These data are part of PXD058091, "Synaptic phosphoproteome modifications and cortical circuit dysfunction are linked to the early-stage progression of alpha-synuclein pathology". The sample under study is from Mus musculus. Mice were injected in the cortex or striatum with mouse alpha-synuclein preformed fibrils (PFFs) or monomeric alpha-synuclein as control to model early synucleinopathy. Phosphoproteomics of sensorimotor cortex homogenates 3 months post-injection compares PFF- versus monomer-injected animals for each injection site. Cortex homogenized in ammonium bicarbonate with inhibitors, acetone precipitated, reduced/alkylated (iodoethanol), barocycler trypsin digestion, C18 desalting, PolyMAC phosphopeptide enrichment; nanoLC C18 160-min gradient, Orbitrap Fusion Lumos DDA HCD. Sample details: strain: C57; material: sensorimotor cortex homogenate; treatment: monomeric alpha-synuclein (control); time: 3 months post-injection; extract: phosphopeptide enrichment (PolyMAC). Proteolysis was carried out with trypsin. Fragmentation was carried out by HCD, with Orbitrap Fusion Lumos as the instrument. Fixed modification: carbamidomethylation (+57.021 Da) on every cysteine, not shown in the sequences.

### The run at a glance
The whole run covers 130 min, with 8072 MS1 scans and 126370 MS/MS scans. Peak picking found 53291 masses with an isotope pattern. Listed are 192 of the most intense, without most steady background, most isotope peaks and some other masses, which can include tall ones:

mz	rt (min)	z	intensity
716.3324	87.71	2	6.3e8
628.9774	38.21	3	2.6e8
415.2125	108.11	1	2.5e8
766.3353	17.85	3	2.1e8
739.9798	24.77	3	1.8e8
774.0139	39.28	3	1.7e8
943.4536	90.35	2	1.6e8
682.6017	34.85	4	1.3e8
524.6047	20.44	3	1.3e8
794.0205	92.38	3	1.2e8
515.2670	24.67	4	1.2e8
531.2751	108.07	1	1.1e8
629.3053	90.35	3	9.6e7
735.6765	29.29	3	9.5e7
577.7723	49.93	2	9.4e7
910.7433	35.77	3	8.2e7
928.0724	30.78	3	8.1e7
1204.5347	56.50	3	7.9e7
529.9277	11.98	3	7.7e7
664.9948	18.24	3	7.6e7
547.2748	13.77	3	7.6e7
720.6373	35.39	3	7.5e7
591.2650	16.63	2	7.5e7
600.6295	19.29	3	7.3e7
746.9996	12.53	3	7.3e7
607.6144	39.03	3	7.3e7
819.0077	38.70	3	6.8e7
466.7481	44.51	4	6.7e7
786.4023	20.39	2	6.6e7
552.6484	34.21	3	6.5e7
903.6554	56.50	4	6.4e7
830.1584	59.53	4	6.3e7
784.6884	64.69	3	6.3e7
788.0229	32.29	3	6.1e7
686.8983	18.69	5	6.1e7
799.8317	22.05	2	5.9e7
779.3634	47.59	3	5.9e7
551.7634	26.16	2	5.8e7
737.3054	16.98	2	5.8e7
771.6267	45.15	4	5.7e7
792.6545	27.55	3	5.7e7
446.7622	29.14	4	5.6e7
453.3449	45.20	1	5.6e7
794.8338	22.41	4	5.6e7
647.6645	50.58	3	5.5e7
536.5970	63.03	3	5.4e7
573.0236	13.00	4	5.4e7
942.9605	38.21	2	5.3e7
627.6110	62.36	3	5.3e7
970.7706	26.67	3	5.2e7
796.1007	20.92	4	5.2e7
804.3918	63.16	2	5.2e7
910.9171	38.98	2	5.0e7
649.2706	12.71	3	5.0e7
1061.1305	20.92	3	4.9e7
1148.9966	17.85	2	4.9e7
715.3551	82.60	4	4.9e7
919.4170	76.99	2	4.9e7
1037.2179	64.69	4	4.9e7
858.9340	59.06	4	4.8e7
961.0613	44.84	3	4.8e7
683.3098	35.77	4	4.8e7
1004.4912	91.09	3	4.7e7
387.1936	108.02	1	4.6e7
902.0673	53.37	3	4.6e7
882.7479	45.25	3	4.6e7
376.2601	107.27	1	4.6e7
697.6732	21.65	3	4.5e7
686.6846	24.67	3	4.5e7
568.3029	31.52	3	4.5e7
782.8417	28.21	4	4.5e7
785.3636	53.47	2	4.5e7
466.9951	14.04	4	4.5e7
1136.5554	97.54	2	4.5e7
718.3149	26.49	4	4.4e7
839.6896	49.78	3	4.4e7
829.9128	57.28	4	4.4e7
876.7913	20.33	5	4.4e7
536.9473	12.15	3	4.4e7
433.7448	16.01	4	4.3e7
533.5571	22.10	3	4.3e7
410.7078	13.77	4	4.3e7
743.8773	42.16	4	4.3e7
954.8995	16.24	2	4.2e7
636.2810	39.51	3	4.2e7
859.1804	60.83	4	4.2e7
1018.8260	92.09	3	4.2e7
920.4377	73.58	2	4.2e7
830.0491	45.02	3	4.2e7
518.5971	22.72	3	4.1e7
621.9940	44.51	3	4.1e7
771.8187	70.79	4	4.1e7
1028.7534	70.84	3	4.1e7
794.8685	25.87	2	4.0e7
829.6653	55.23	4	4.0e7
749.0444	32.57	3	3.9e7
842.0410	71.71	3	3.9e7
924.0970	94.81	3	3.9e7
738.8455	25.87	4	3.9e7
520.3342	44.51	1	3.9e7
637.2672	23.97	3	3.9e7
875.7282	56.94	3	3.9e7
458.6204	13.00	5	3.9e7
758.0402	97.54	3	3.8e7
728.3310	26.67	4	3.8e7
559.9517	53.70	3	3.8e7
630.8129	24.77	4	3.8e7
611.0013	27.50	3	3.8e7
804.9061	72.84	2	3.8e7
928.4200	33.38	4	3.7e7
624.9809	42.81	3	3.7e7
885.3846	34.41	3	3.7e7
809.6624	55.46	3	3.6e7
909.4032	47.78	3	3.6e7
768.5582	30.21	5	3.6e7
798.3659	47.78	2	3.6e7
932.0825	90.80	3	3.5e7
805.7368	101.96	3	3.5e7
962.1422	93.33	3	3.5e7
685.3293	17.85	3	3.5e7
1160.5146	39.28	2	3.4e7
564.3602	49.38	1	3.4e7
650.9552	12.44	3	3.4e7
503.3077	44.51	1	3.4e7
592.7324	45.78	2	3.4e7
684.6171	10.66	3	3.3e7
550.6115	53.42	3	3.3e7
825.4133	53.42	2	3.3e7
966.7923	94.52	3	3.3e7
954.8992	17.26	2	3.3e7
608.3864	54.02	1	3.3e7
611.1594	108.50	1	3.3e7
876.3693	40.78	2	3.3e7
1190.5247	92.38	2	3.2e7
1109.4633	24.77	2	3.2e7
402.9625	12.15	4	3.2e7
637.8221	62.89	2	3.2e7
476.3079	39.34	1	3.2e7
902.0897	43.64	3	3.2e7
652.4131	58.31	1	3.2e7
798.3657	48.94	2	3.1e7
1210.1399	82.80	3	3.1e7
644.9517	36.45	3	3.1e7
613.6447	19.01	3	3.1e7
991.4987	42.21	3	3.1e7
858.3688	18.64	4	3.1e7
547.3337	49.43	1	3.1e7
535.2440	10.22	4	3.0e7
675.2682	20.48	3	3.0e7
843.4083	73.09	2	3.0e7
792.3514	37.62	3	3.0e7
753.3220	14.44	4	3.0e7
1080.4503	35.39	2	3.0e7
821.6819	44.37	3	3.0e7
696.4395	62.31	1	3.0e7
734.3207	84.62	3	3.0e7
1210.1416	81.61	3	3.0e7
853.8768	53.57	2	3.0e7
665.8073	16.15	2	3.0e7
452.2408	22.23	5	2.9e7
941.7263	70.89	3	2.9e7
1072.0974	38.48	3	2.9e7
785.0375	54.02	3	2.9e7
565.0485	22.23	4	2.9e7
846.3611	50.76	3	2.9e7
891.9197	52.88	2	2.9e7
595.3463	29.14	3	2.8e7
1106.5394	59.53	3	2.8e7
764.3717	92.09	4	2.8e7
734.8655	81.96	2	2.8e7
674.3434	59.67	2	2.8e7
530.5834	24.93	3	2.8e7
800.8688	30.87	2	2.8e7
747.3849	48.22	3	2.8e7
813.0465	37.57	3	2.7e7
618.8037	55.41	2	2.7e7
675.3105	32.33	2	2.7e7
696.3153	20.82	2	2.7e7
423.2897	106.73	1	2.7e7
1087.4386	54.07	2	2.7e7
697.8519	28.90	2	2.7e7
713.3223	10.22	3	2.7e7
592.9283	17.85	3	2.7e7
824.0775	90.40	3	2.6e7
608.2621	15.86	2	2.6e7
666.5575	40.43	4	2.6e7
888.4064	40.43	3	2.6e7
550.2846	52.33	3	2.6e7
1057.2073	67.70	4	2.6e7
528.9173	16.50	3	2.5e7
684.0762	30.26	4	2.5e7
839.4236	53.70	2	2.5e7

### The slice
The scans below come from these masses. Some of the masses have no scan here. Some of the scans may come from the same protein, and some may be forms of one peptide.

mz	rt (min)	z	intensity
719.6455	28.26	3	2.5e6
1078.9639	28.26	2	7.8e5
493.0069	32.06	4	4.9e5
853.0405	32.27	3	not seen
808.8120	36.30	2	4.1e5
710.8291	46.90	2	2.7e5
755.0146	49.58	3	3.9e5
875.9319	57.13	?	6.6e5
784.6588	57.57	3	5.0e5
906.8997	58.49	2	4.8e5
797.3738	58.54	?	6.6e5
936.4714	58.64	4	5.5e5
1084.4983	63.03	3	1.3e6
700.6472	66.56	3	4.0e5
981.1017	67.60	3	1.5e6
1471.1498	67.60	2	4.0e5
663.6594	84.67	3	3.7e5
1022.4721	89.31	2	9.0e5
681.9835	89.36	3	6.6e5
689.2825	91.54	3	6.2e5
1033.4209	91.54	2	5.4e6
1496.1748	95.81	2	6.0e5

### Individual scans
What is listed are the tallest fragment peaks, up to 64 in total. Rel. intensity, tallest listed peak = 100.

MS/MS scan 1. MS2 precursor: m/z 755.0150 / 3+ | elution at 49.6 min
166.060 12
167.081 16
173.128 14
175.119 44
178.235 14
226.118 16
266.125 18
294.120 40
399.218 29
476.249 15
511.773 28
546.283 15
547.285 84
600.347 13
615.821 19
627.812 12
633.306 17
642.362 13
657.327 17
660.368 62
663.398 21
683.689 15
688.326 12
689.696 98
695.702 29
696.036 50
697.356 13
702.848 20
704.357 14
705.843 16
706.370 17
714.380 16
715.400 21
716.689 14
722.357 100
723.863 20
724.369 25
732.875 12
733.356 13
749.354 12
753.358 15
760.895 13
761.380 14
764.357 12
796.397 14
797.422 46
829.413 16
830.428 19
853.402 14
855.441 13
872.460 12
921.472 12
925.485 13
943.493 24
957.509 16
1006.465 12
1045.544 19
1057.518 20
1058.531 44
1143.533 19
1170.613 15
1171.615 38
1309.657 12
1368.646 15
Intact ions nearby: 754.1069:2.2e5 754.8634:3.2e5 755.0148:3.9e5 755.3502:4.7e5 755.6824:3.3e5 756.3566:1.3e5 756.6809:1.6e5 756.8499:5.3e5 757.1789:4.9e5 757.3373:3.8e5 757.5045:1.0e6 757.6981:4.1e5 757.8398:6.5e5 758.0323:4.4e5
ID: GPLGLRS[Phospho]PSES[Phospho]PQHIAATER [85%]
From: Zinc finger FYVE domain-containing protein 26 (Zfyve26, Q5DU37)
Annotation:
175.119 y1
399.218 y7 2+
476.249 y4
511.773 y9 2+
546.283 y10-H3PO4 2+
547.285 y5
642.362 y6-H2O
660.368 y6
663.398 b7-H3PO4
702.848 y13-H3PO4 2+
722.357 p-H3PO4 3+
753.358 b14-H3PO4 2+
761.380 b7
797.422 y7
925.485 y8
1143.533 b11-H3PO4
1368.646 b13-H3PO4

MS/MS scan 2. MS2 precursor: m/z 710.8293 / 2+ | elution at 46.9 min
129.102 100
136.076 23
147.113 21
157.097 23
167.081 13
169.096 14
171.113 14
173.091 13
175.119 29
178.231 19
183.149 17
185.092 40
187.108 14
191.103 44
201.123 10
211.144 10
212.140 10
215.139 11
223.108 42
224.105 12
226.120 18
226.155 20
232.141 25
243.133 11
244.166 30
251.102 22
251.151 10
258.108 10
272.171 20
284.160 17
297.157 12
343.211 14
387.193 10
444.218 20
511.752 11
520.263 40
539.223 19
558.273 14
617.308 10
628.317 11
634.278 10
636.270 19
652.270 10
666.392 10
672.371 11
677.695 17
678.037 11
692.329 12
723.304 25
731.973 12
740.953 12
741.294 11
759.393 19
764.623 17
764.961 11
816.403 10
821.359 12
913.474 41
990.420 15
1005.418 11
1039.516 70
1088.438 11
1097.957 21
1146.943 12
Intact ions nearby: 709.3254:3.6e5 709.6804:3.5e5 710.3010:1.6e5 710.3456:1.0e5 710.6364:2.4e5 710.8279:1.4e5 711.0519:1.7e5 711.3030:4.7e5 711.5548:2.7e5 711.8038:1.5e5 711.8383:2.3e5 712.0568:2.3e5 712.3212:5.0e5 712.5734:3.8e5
ID: [Acetyl]-AAVGS[Phospho]PGSLESAPR [99%]
From: Queuine tRNA-ribosyltransferase catalytic subunit 1 (Qtrt1, Q9JMA2)
Annotation:
157.097 a2
167.081 b2-H2O
175.119 y1
185.092 b2
272.171 y2
284.160 b3
343.211 y3
520.263 y11-H3PO4 2+
672.371 y6
759.393 y7
913.474 y9
1039.516 y11-H3PO4

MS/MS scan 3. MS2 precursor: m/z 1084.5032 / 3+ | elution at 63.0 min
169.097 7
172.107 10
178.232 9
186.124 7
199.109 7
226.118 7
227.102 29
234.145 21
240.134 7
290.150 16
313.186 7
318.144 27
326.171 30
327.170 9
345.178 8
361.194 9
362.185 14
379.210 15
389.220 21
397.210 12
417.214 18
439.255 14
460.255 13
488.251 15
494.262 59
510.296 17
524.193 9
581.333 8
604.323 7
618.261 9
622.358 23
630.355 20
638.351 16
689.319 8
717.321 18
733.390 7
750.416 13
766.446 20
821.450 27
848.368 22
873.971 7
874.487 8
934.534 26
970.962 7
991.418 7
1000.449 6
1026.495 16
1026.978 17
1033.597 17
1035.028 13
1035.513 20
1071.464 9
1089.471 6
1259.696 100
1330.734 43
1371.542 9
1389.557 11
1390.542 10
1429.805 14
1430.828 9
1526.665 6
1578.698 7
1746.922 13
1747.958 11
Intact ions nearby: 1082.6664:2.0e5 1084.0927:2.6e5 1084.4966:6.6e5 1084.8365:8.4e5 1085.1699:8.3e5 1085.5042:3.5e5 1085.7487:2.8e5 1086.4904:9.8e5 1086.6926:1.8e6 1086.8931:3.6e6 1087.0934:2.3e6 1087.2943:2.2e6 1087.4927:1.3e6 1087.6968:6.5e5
ID: MEGKGDVMSTACGT[Phospho]PGYVAPEVLAQKPYSK [50%] or MEGKGDVMS[Phospho]TACGTPGYVAPEVLAQKPYSK [30%] or MEGKGDVMST[Phospho]ACGTPGYVAPEVLAQKPYSK [20%]
The doubt is over which residue is modified.
From: calcium/calmodulin-dependent protein kinase (Camk1d, Q3UH04)
Annotation for the leading candidate:
169.097 int AP
186.124 int GK
199.109 y3 2+
227.102 int PE
234.145 y2
313.186 int LAQ
318.144 int PGY
326.171 int PEV
389.220 int KPY
397.210 y3
417.214 int PGYV
439.255 int PEVL
488.251 int PGYVA
494.262 y4
510.296 int PEVLA
618.261 b6
622.358 y5
630.355 y11 2+
638.351 int PEVLAQ
717.321 b7
733.390 y6-NH3
750.416 y6
821.450 y7
848.368 b8
873.971 y16 2+
934.534 y8
1033.597 y9
1089.471 b11-H2O
1259.696 y11
1330.734 y12
1429.805 y13
1746.922 y16

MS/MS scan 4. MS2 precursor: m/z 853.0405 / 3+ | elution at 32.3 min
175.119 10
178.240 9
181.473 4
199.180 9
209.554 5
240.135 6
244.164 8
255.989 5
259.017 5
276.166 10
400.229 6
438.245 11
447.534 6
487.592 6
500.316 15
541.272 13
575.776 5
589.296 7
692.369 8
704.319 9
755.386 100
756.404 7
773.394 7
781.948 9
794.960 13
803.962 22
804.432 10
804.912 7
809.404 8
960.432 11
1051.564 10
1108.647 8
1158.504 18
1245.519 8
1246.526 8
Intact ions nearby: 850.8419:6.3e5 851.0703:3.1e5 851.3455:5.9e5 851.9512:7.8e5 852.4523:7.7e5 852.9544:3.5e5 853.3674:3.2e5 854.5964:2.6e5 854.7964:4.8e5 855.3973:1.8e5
ID: SRDLS[Phospho]PPDNHLSPQNDDSPETR [55%] or S[Phospho]RDLSPPDNHLSPQNDDSPETR [20%] or SRDLSPPDNHLS[Phospho]PQNDDSPETR [15%]
The doubt is over which residue is modified.
From: E3 ubiquitin-protein ligase TRIM37 (Trim37, Q6PCX9)
Annotation for the leading candidate:
175.119 y1
276.166 y2
541.272 b5-H3PO4
589.296 y5
704.319 y6
1158.504 y10
1245.519 y11
1246.526 y11 isotope

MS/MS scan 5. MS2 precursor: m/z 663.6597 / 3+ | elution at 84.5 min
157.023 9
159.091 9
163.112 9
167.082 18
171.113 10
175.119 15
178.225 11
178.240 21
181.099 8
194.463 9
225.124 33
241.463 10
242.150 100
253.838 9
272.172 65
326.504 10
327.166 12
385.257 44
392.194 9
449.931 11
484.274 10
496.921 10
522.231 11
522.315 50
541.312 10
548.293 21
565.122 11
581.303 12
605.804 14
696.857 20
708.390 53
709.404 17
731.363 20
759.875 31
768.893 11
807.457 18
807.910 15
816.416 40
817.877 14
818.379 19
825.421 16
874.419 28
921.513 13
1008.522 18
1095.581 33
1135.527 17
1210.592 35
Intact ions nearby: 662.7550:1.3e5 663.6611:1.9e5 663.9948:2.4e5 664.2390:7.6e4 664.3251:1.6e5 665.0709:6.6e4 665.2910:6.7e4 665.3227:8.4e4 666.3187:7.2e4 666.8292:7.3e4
ID: LQLGSS[Phospho]LDSSNVWHLPR [80%] or LQLGS[Phospho]SLDSSNVWHLPR [15%]
The doubt is over which residue is modified.
From: calcium/calmodulin-dependent protein kinase (Camk1d, Q3UH04)
Annotation for the leading candidate:
159.091 imm(W)
171.113 int LG
175.119 y1
225.124 b2-NH3
242.150 b2
272.172 y2
385.257 y3
522.315 y4
548.293 y9 2+
605.804 y10 2+
696.857 y12-H3PO4 2+
708.390 y5
768.893 y14-H3PO4 2+
807.457 y6
817.877 y14 2+
818.379 y14 2+ isotope
825.421 y15-H3PO4 2+
874.419 y15 2+
921.513 y7
1008.522 y8
1095.581 y9
1210.592 y10

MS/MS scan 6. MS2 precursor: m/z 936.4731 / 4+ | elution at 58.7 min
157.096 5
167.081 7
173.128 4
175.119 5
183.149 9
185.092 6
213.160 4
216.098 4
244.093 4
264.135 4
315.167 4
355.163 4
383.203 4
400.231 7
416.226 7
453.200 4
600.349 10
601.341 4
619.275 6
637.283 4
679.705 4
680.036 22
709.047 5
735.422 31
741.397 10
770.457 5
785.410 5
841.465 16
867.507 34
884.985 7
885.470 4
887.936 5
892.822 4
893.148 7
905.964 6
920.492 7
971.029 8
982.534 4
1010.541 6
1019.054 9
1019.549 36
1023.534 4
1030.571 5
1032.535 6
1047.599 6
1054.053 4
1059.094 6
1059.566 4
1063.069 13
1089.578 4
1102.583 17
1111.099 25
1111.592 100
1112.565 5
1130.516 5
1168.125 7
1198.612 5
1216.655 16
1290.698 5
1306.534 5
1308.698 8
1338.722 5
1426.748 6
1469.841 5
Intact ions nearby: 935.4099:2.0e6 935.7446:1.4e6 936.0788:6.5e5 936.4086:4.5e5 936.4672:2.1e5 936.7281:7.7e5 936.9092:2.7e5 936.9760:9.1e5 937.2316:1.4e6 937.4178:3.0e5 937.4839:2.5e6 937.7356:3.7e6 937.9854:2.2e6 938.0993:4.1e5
ID: GEGVSQVGPGTPPAPES[Phospho]PRKPISGVQGNDPGISLPQR [30%] or GEGVSQVGPGTPPAPESPRKPIS[Phospho]GVQGNDPGISLPQR [10%] or GEGVS[Phospho]QVGPGTPPAPESPRKPISGVQGNDPGISLPQR [10%] or GEGVSQVGPGT[Phospho]PPAPESPRKPISGVQGNDPGISLPQR [5%]
The doubt is over which residue is modified.
From: 182 kDa tankyrase-1-binding protein (Tnks1bp1, P58871), if the peptide is right
Annotation for the leading candidate:
175.119 y1
216.098 a3
244.093 b3
383.203 y3-NH3
400.231 y3
600.349 y5
770.457 y7
867.507 y8
982.534 y9
1338.722 y26-H3PO4 2+

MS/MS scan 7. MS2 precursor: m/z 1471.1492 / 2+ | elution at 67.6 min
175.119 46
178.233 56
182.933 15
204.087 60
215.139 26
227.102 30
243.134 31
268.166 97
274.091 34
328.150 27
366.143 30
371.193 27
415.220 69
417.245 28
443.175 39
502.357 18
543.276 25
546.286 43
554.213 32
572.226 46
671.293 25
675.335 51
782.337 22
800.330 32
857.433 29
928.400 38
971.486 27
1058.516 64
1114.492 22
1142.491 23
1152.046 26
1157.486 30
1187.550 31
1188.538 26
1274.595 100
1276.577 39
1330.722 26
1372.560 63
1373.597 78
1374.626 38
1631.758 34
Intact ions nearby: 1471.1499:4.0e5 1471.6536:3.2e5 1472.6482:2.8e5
ID: ATLEQPETDEVEQVSESNS[Phospho]IEELER [95%]
From: STE20-like serine/threonine-protein kinase (Slk, O54988)
Annotation:
175.119 y1
215.139 int TL
227.102 int PE
243.134 int LE
268.166 b3-H2O
328.150 int PET
371.193 int LEQ
415.220 b4
417.245 y3
443.175 int PETD
543.276 b5
546.286 y4
675.335 y5
857.433 y7-H3PO4
971.486 y8-H3PO4
1058.516 y9-H3PO4
1114.492 b10
1142.491 y19-H2O 2+
1187.550 y10-H3PO4
1274.595 y11-H3PO4
1372.560 y11

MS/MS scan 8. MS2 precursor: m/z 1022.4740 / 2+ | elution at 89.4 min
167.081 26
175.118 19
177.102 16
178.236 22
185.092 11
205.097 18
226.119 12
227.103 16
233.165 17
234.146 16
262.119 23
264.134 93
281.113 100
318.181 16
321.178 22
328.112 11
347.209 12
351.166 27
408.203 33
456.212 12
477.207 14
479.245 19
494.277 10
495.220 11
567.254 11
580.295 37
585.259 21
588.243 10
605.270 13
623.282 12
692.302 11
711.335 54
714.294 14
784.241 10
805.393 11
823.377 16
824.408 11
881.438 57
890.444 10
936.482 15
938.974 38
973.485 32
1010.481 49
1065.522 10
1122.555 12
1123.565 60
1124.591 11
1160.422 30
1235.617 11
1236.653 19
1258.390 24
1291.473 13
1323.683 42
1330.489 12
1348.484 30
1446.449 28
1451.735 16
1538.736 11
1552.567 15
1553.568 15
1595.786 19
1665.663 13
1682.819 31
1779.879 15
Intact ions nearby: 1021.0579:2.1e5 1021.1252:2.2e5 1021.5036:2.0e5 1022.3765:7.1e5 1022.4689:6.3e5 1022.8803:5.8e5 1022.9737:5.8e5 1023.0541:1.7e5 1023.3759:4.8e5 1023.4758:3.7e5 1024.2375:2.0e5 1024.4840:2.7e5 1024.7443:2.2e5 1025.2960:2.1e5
ID: S[Phospho]PPSGSQSLLEGIMTASSSK [99%]
From: 182 kDa tankyrase-1-binding protein (Tnks1bp1, P58871)
Annotation:
167.081 b2-H3PO4
185.092 int PS
234.146 y2
264.134 b3-H3PO4
321.178 y3
351.166 b4-H3PO4
408.203 y4
479.245 y5
495.220 b6-H3PO4
580.295 y6
623.282 b7-H3PO4
711.335 y7
824.408 y8
881.438 y9
890.444 y18 2+
936.482 b10-H3PO4
938.974 y19 2+
973.485 p-H3PO4 2+
1010.481 y10
1065.522 b11-H3PO4
1122.555 b12-H3PO4
1123.565 y11
1235.617 b13-H3PO4
1236.653 y12
1323.683 y13
1451.735 y14
1538.736 b16-H3PO4
1595.786 y16
1682.819 y17
1779.879 y18

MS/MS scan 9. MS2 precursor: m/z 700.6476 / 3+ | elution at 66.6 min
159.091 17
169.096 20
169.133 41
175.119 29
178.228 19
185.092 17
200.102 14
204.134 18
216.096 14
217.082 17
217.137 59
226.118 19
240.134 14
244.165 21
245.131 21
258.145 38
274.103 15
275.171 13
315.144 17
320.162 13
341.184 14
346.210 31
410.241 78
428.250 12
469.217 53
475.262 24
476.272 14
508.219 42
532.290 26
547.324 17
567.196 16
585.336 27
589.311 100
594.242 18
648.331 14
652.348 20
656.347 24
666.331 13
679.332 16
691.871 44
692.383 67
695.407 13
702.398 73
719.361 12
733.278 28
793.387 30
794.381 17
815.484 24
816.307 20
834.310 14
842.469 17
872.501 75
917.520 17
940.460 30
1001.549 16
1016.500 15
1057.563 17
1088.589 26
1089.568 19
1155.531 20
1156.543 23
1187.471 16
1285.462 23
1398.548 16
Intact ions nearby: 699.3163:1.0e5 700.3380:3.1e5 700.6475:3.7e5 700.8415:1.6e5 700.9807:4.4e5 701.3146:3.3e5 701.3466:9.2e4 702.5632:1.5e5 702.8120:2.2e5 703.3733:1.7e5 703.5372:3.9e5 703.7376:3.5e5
ID: DRQS[Phospho]PSTCSEGLLGWAQK [98%]
From: 182 kDa tankyrase-1-binding protein (Tnks1bp1, P58871)
Annotation:
159.091 imm(W)
258.145 y2-NH3
274.103 int SEG
275.171 y2
346.210 y3
428.250 y8-NH3 2+
469.217 b4-H3PO4
532.290 y4
567.196 b4
589.311 y5
594.242 b11-H3PO4 2+
666.331 y12-H2O 2+
702.398 y6
733.278 b6-H2O
815.484 y7
834.310 b7-H2O
872.501 y8
1001.549 y9
1088.589 y10
1187.471 b11-H3PO4
1285.462 b11
1398.548 b12

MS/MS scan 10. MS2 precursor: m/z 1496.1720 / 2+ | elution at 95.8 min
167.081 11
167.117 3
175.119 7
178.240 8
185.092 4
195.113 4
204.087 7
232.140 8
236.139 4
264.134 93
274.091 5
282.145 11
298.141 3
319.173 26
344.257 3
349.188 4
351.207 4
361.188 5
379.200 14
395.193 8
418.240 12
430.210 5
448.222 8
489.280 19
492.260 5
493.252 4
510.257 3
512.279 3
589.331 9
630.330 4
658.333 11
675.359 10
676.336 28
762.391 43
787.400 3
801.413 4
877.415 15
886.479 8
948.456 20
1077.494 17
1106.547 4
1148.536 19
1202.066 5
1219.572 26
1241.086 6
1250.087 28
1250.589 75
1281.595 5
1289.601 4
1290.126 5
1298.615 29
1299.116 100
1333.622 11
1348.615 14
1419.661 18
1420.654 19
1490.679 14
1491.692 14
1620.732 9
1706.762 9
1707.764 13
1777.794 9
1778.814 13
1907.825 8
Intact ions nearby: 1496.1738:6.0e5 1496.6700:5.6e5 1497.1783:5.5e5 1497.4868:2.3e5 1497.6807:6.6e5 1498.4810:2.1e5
ID: LDSPPPS[Phospho]PITEASEAAEAAEADSWAVSGR [75%] or LDS[Phospho]PPPSPITEASEAAEAAEADSWAVSGR [20%] or LDSPPPSPIT[Phospho]EASEAAEAAEADSWAVSGR [5%]
The doubt is over which residue is modified.
From: 182 kDa tankyrase-1-binding protein (Tnks1bp1, P58871)
Annotation for the leading candidate:
175.119 y1
232.140 y2
264.134 int SPP-H2O
282.145 int SPP
298.141 b3-H2O
319.173 y3
379.200 int SPPP
395.193 b4-H2O
418.240 y4
489.280 y5
510.257 b5
658.333 y6-NH3
675.359 y6
676.336 b7-H3PO4
762.391 y7
877.415 y8
948.456 y9
1077.494 y10
1148.536 y11
1219.572 y12
1241.086 y25-H3PO4 2+
1289.601 y26-H3PO4 2+
1348.615 y13
1419.661 y14
1420.654 y14 isotope
1490.679 y15
1491.692 y15 isotope
1706.762 y17
1707.764 y17 isotope
1777.794 y18

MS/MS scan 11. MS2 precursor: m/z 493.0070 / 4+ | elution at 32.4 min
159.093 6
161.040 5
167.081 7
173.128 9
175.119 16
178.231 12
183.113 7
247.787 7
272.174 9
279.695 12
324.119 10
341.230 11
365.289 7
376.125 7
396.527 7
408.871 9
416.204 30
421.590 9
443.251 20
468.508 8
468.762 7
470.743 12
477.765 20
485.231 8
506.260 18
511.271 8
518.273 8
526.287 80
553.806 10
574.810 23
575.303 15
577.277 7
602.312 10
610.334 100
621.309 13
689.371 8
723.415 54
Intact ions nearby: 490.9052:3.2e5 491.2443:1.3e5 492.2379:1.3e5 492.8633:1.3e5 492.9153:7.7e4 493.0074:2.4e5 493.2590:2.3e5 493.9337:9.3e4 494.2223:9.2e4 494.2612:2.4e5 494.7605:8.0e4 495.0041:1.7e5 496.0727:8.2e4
ID: ALRPGDLPPS[Phospho]PDDVKRR [99%]
From: Tripartite motif-containing protein 3 (Trim3, Q9R1R2)
Annotation:
175.119 y1
279.695 y4 2+
341.230 b3
416.204 y10 3+
443.251 y7 2+
468.508 p-H3PO4 4+
468.762 p-H3PO4 4+ isotope
477.765 y8-H3PO4 2+
526.287 y9-H3PO4 2+
574.810 y10-H3PO4 2+
610.334 b6
723.415 b7

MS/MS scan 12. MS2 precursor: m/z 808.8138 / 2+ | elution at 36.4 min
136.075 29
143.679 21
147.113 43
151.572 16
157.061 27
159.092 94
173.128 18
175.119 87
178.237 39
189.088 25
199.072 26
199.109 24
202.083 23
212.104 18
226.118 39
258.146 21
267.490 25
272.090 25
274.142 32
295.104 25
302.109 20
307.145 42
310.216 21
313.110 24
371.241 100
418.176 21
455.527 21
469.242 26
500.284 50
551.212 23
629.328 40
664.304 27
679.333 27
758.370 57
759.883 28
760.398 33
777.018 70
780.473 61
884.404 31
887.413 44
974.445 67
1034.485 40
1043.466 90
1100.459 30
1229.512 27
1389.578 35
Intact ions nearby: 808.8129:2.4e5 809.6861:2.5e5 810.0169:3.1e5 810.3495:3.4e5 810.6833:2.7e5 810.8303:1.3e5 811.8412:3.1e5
ID: SSDWS[Phospho]SEEEEPVR [85%] or SS[Phospho]DWSSEEEEPVR [5%]
The doubt is over which residue is modified.
From: Atlastin-1 (Atl1, Q8BH66)
Annotation for the leading candidate:
157.061 b2-H2O
159.092 imm(W)
175.119 y1
272.090 b3-H2O
371.241 y3
500.284 y4
629.328 y5
758.370 y6
887.413 y7
974.445 y8
1043.466 y9-H3PO4

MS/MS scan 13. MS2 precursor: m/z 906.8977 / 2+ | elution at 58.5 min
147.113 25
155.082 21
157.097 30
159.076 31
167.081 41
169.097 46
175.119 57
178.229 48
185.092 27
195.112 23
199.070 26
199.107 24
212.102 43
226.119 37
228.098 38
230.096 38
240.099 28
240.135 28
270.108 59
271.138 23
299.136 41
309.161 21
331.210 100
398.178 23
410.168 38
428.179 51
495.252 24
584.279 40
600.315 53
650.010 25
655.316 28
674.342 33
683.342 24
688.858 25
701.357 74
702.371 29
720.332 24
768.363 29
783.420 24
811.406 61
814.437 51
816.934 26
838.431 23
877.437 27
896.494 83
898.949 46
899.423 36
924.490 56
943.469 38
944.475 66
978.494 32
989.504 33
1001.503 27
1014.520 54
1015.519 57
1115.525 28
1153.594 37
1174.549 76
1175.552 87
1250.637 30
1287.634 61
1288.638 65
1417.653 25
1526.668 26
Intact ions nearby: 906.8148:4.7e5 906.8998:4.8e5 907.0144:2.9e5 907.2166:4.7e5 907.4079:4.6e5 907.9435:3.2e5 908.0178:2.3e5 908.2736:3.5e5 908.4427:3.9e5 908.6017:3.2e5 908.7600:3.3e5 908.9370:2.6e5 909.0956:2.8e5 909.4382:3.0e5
ID: TGS[Phospho]AELCAEITGPDGVR [95%]
From: Tripartite motif-containing protein 3 (Trim3, Q9R1R2)
Annotation:
159.076 b2
175.119 y1
228.098 b3-H3PO4
270.108 int GPD
299.136 b4-H3PO4
331.210 y3
428.179 b5-H3PO4
600.315 y6
683.342 y7-H2O
701.357 y7
814.437 y8
1014.520 y10
1015.519 y10 isotope
1174.549 y11
1175.552 y11 isotope
1287.634 y12
1288.638 y12 isotope

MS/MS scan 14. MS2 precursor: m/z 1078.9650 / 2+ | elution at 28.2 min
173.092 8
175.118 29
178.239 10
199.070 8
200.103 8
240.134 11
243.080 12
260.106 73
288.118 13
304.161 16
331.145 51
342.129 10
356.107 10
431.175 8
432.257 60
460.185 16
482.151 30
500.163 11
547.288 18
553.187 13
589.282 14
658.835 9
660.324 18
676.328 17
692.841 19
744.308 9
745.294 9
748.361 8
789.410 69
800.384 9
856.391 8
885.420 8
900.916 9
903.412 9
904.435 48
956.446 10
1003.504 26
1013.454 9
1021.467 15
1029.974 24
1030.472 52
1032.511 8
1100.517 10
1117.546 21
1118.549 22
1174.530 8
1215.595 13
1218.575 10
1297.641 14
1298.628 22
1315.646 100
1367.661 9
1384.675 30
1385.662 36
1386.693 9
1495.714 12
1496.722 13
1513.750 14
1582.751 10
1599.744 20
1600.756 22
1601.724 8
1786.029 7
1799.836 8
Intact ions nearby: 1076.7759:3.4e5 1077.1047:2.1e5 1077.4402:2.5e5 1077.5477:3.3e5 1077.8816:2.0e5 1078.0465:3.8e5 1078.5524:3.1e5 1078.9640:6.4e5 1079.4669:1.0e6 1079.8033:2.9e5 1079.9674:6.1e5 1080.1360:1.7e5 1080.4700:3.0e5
ID: MQAESQS[Phospho]PTNVDLEDKER [99%]
From: 182 kDa tankyrase-1-binding protein (Tnks1bp1, P58871)
Annotation:
175.118 y1
200.103 int QA
243.080 b2-NH3
260.106 b2
288.118 int AES
304.161 y2
331.145 b3
432.257 y3
460.185 b4
547.288 y4
676.328 y5
692.841 y12-H3PO4 2+
789.410 y6
800.384 y14-H3PO4 2+
904.435 y7
1003.504 y8
1029.974 p-H3PO4 2+
1030.472 p-H3PO4 2+ isotope
1100.517 y9-NH3
1117.546 y9
1118.549 y9 isotope
1297.641 y11-H2O
1298.628 y11-NH3
1315.646 y11
1384.675 y12-H3PO4
1599.744 y14-H3PO4
1600.756 y14-H3PO4 isotope
1799.836 y16-H3PO4

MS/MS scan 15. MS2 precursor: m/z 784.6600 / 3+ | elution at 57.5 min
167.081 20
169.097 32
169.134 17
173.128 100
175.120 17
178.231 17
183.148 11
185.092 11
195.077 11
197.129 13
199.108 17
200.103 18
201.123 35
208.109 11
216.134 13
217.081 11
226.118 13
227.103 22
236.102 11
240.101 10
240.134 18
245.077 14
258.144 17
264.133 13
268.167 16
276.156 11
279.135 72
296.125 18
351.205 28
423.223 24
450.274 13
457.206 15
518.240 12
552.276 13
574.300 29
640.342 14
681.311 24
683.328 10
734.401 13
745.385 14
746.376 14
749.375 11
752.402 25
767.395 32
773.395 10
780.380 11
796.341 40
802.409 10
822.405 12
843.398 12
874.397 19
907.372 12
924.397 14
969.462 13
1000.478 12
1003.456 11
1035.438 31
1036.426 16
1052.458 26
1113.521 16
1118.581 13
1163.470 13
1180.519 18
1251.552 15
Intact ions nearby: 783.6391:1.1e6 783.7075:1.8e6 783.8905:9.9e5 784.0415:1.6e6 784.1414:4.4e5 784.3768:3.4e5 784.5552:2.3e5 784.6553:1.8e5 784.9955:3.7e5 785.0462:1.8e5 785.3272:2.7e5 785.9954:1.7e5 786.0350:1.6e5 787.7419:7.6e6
ID: SLSSGFS[Phospho]PEEAQQQDEEFEK [75%] or SLSS[Phospho]GFSPEEAQQQDEEFEK [10%] or SLS[Phospho]SGFSPEEAQQQDEEFEK [10%]
The doubt is over which residue is modified.
From: 182 kDa tankyrase-1-binding protein (Tnks1bp1, P58871)
Annotation for the leading candidate:
173.128 a2
201.123 b2
258.144 y2-H2O
276.156 y2
423.223 y3
457.206 int EAQQ
552.276 y4
681.311 y5
796.341 y6
874.397 b9-H3PO4
907.372 y7-NH3
924.397 y7
1035.438 y8-NH3
1052.458 y8
1180.519 y9
1251.552 y10

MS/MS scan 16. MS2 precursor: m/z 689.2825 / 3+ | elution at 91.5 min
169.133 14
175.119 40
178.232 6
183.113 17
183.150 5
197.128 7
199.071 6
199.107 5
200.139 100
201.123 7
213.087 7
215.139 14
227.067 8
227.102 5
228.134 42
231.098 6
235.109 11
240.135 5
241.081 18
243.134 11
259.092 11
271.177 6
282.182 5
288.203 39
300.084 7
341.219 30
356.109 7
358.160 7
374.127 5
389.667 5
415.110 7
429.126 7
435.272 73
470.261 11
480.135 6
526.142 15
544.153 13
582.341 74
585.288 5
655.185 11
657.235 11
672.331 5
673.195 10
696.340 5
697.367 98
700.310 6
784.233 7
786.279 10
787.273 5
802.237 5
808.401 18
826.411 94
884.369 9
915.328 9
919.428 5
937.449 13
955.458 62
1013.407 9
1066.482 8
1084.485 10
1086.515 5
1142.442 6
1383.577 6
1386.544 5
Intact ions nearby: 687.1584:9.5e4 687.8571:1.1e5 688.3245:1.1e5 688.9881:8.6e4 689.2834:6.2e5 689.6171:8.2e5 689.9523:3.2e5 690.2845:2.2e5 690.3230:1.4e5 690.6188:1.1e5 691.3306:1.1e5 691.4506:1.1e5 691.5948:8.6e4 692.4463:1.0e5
ID: NLLEDDS[Phospho]DEEEDFFLR [99%]
From: Vesicle-associated membrane protein 4 (Vamp4, O70480)
Annotation:
175.119 y1
200.139 a2
215.139 int LE-CO
228.134 b2
231.098 int EE-CO
241.081 int EE-H2O
243.134 int LE
259.092 int EE
271.177 y2-NH3
288.203 y2
341.219 b3
358.160 int LED
435.272 y3
470.261 b4
582.341 y4
585.288 b5
697.367 y5
700.310 b6
808.401 y6-H2O
826.411 y6
884.369 b8-H3PO4
937.449 y7-H2O
955.458 y7
1013.407 b9-H3PO4
1066.482 y8-H2O
1084.485 y8
1142.442 b10-H3PO4
1383.577 y11-H3PO4

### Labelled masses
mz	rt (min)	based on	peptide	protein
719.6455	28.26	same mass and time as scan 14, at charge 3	MQAESQS[Phospho]PTNVDLEDKER	Tnks1bp1
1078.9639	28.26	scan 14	MQAESQS[Phospho]PTNVDLEDKER	Tnks1bp1
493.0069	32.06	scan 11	ALRPGDLPPS[Phospho]PDDVKRR	Trim3
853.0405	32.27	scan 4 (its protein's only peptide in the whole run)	SRDLS[Phospho]PPDNHLSPQNDDSPETR (site uncertain)	Trim37 (rests on one peptide)
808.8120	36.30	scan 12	SSDWS[Phospho]SEEEEPVR (site uncertain)	Atl1
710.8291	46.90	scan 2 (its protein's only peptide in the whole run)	[Acetyl]-AAVGS[Phospho]PGSLESAPR	Qtrt1 (rests on one peptide)
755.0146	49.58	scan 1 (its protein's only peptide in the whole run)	GPLGLRS[Phospho]PSES[Phospho]PQHIAATER	Zfyve26 (rests on one peptide)
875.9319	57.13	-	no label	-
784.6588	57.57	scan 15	SLSSGFS[Phospho]PEEAQQQDEEFEK (site uncertain)	Tnks1bp1
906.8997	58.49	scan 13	TGS[Phospho]AELCAEITGPDGVR	Trim3
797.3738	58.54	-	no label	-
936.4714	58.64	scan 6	GEGVSQVGPGTPPAPES[Phospho]PRKPISGVQGNDPGISLPQR (only a guess)	Tnks1bp1, if the peptide is right
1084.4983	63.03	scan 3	MEGKGDVMSTACGT[Phospho]PGYVAPEVLAQKPYSK (site uncertain)	Camk1d
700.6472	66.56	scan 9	DRQS[Phospho]PSTCSEGLLGWAQK	Tnks1bp1
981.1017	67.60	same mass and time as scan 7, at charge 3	ATLEQPETDEVEQVSESNS[Phospho]IEELER	Slk
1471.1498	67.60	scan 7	ATLEQPETDEVEQVSESNS[Phospho]IEELER	Slk
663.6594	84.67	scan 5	LQLGSS[Phospho]LDSSNVWHLPR (site uncertain)	Camk1d
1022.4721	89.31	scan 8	S[Phospho]PPSGSQSLLEGIMTASSSK	Tnks1bp1
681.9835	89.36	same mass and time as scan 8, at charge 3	S[Phospho]PPSGSQSLLEGIMTASSSK	Tnks1bp1
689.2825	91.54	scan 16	NLLEDDS[Phospho]DEEEDFFLR	Vamp4
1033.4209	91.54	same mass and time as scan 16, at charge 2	NLLEDDS[Phospho]DEEEDFFLR	Vamp4
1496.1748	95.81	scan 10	LDSPPPS[Phospho]PITEASEAAEAAEADSWAVSGR (site uncertain)	Tnks1bp1

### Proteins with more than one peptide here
- Scans 3 and 5: 2 peptides of calcium/calmodulin-dependent protein kinase (Camk1d, Q3UH04). These scans cover residues 171-200 and 322-338 of its 362 residues.
- Scans 8, 9, 10, 14 and 15: 5 peptides of 182 kDa tankyrase-1-binding protein (Tnks1bp1, P58871). These scans cover residues 494-522, 710-727, 974-993, 1057-1074 and 1437-1456 of its 1720 residues. Scan 6 may belong here too.
- Scans 11 and 13: 2 peptides of Tripartite motif-containing protein 3 (Trim3, Q9R1R2). These scans cover residues 357-373 and 418-434 of its 744 residues.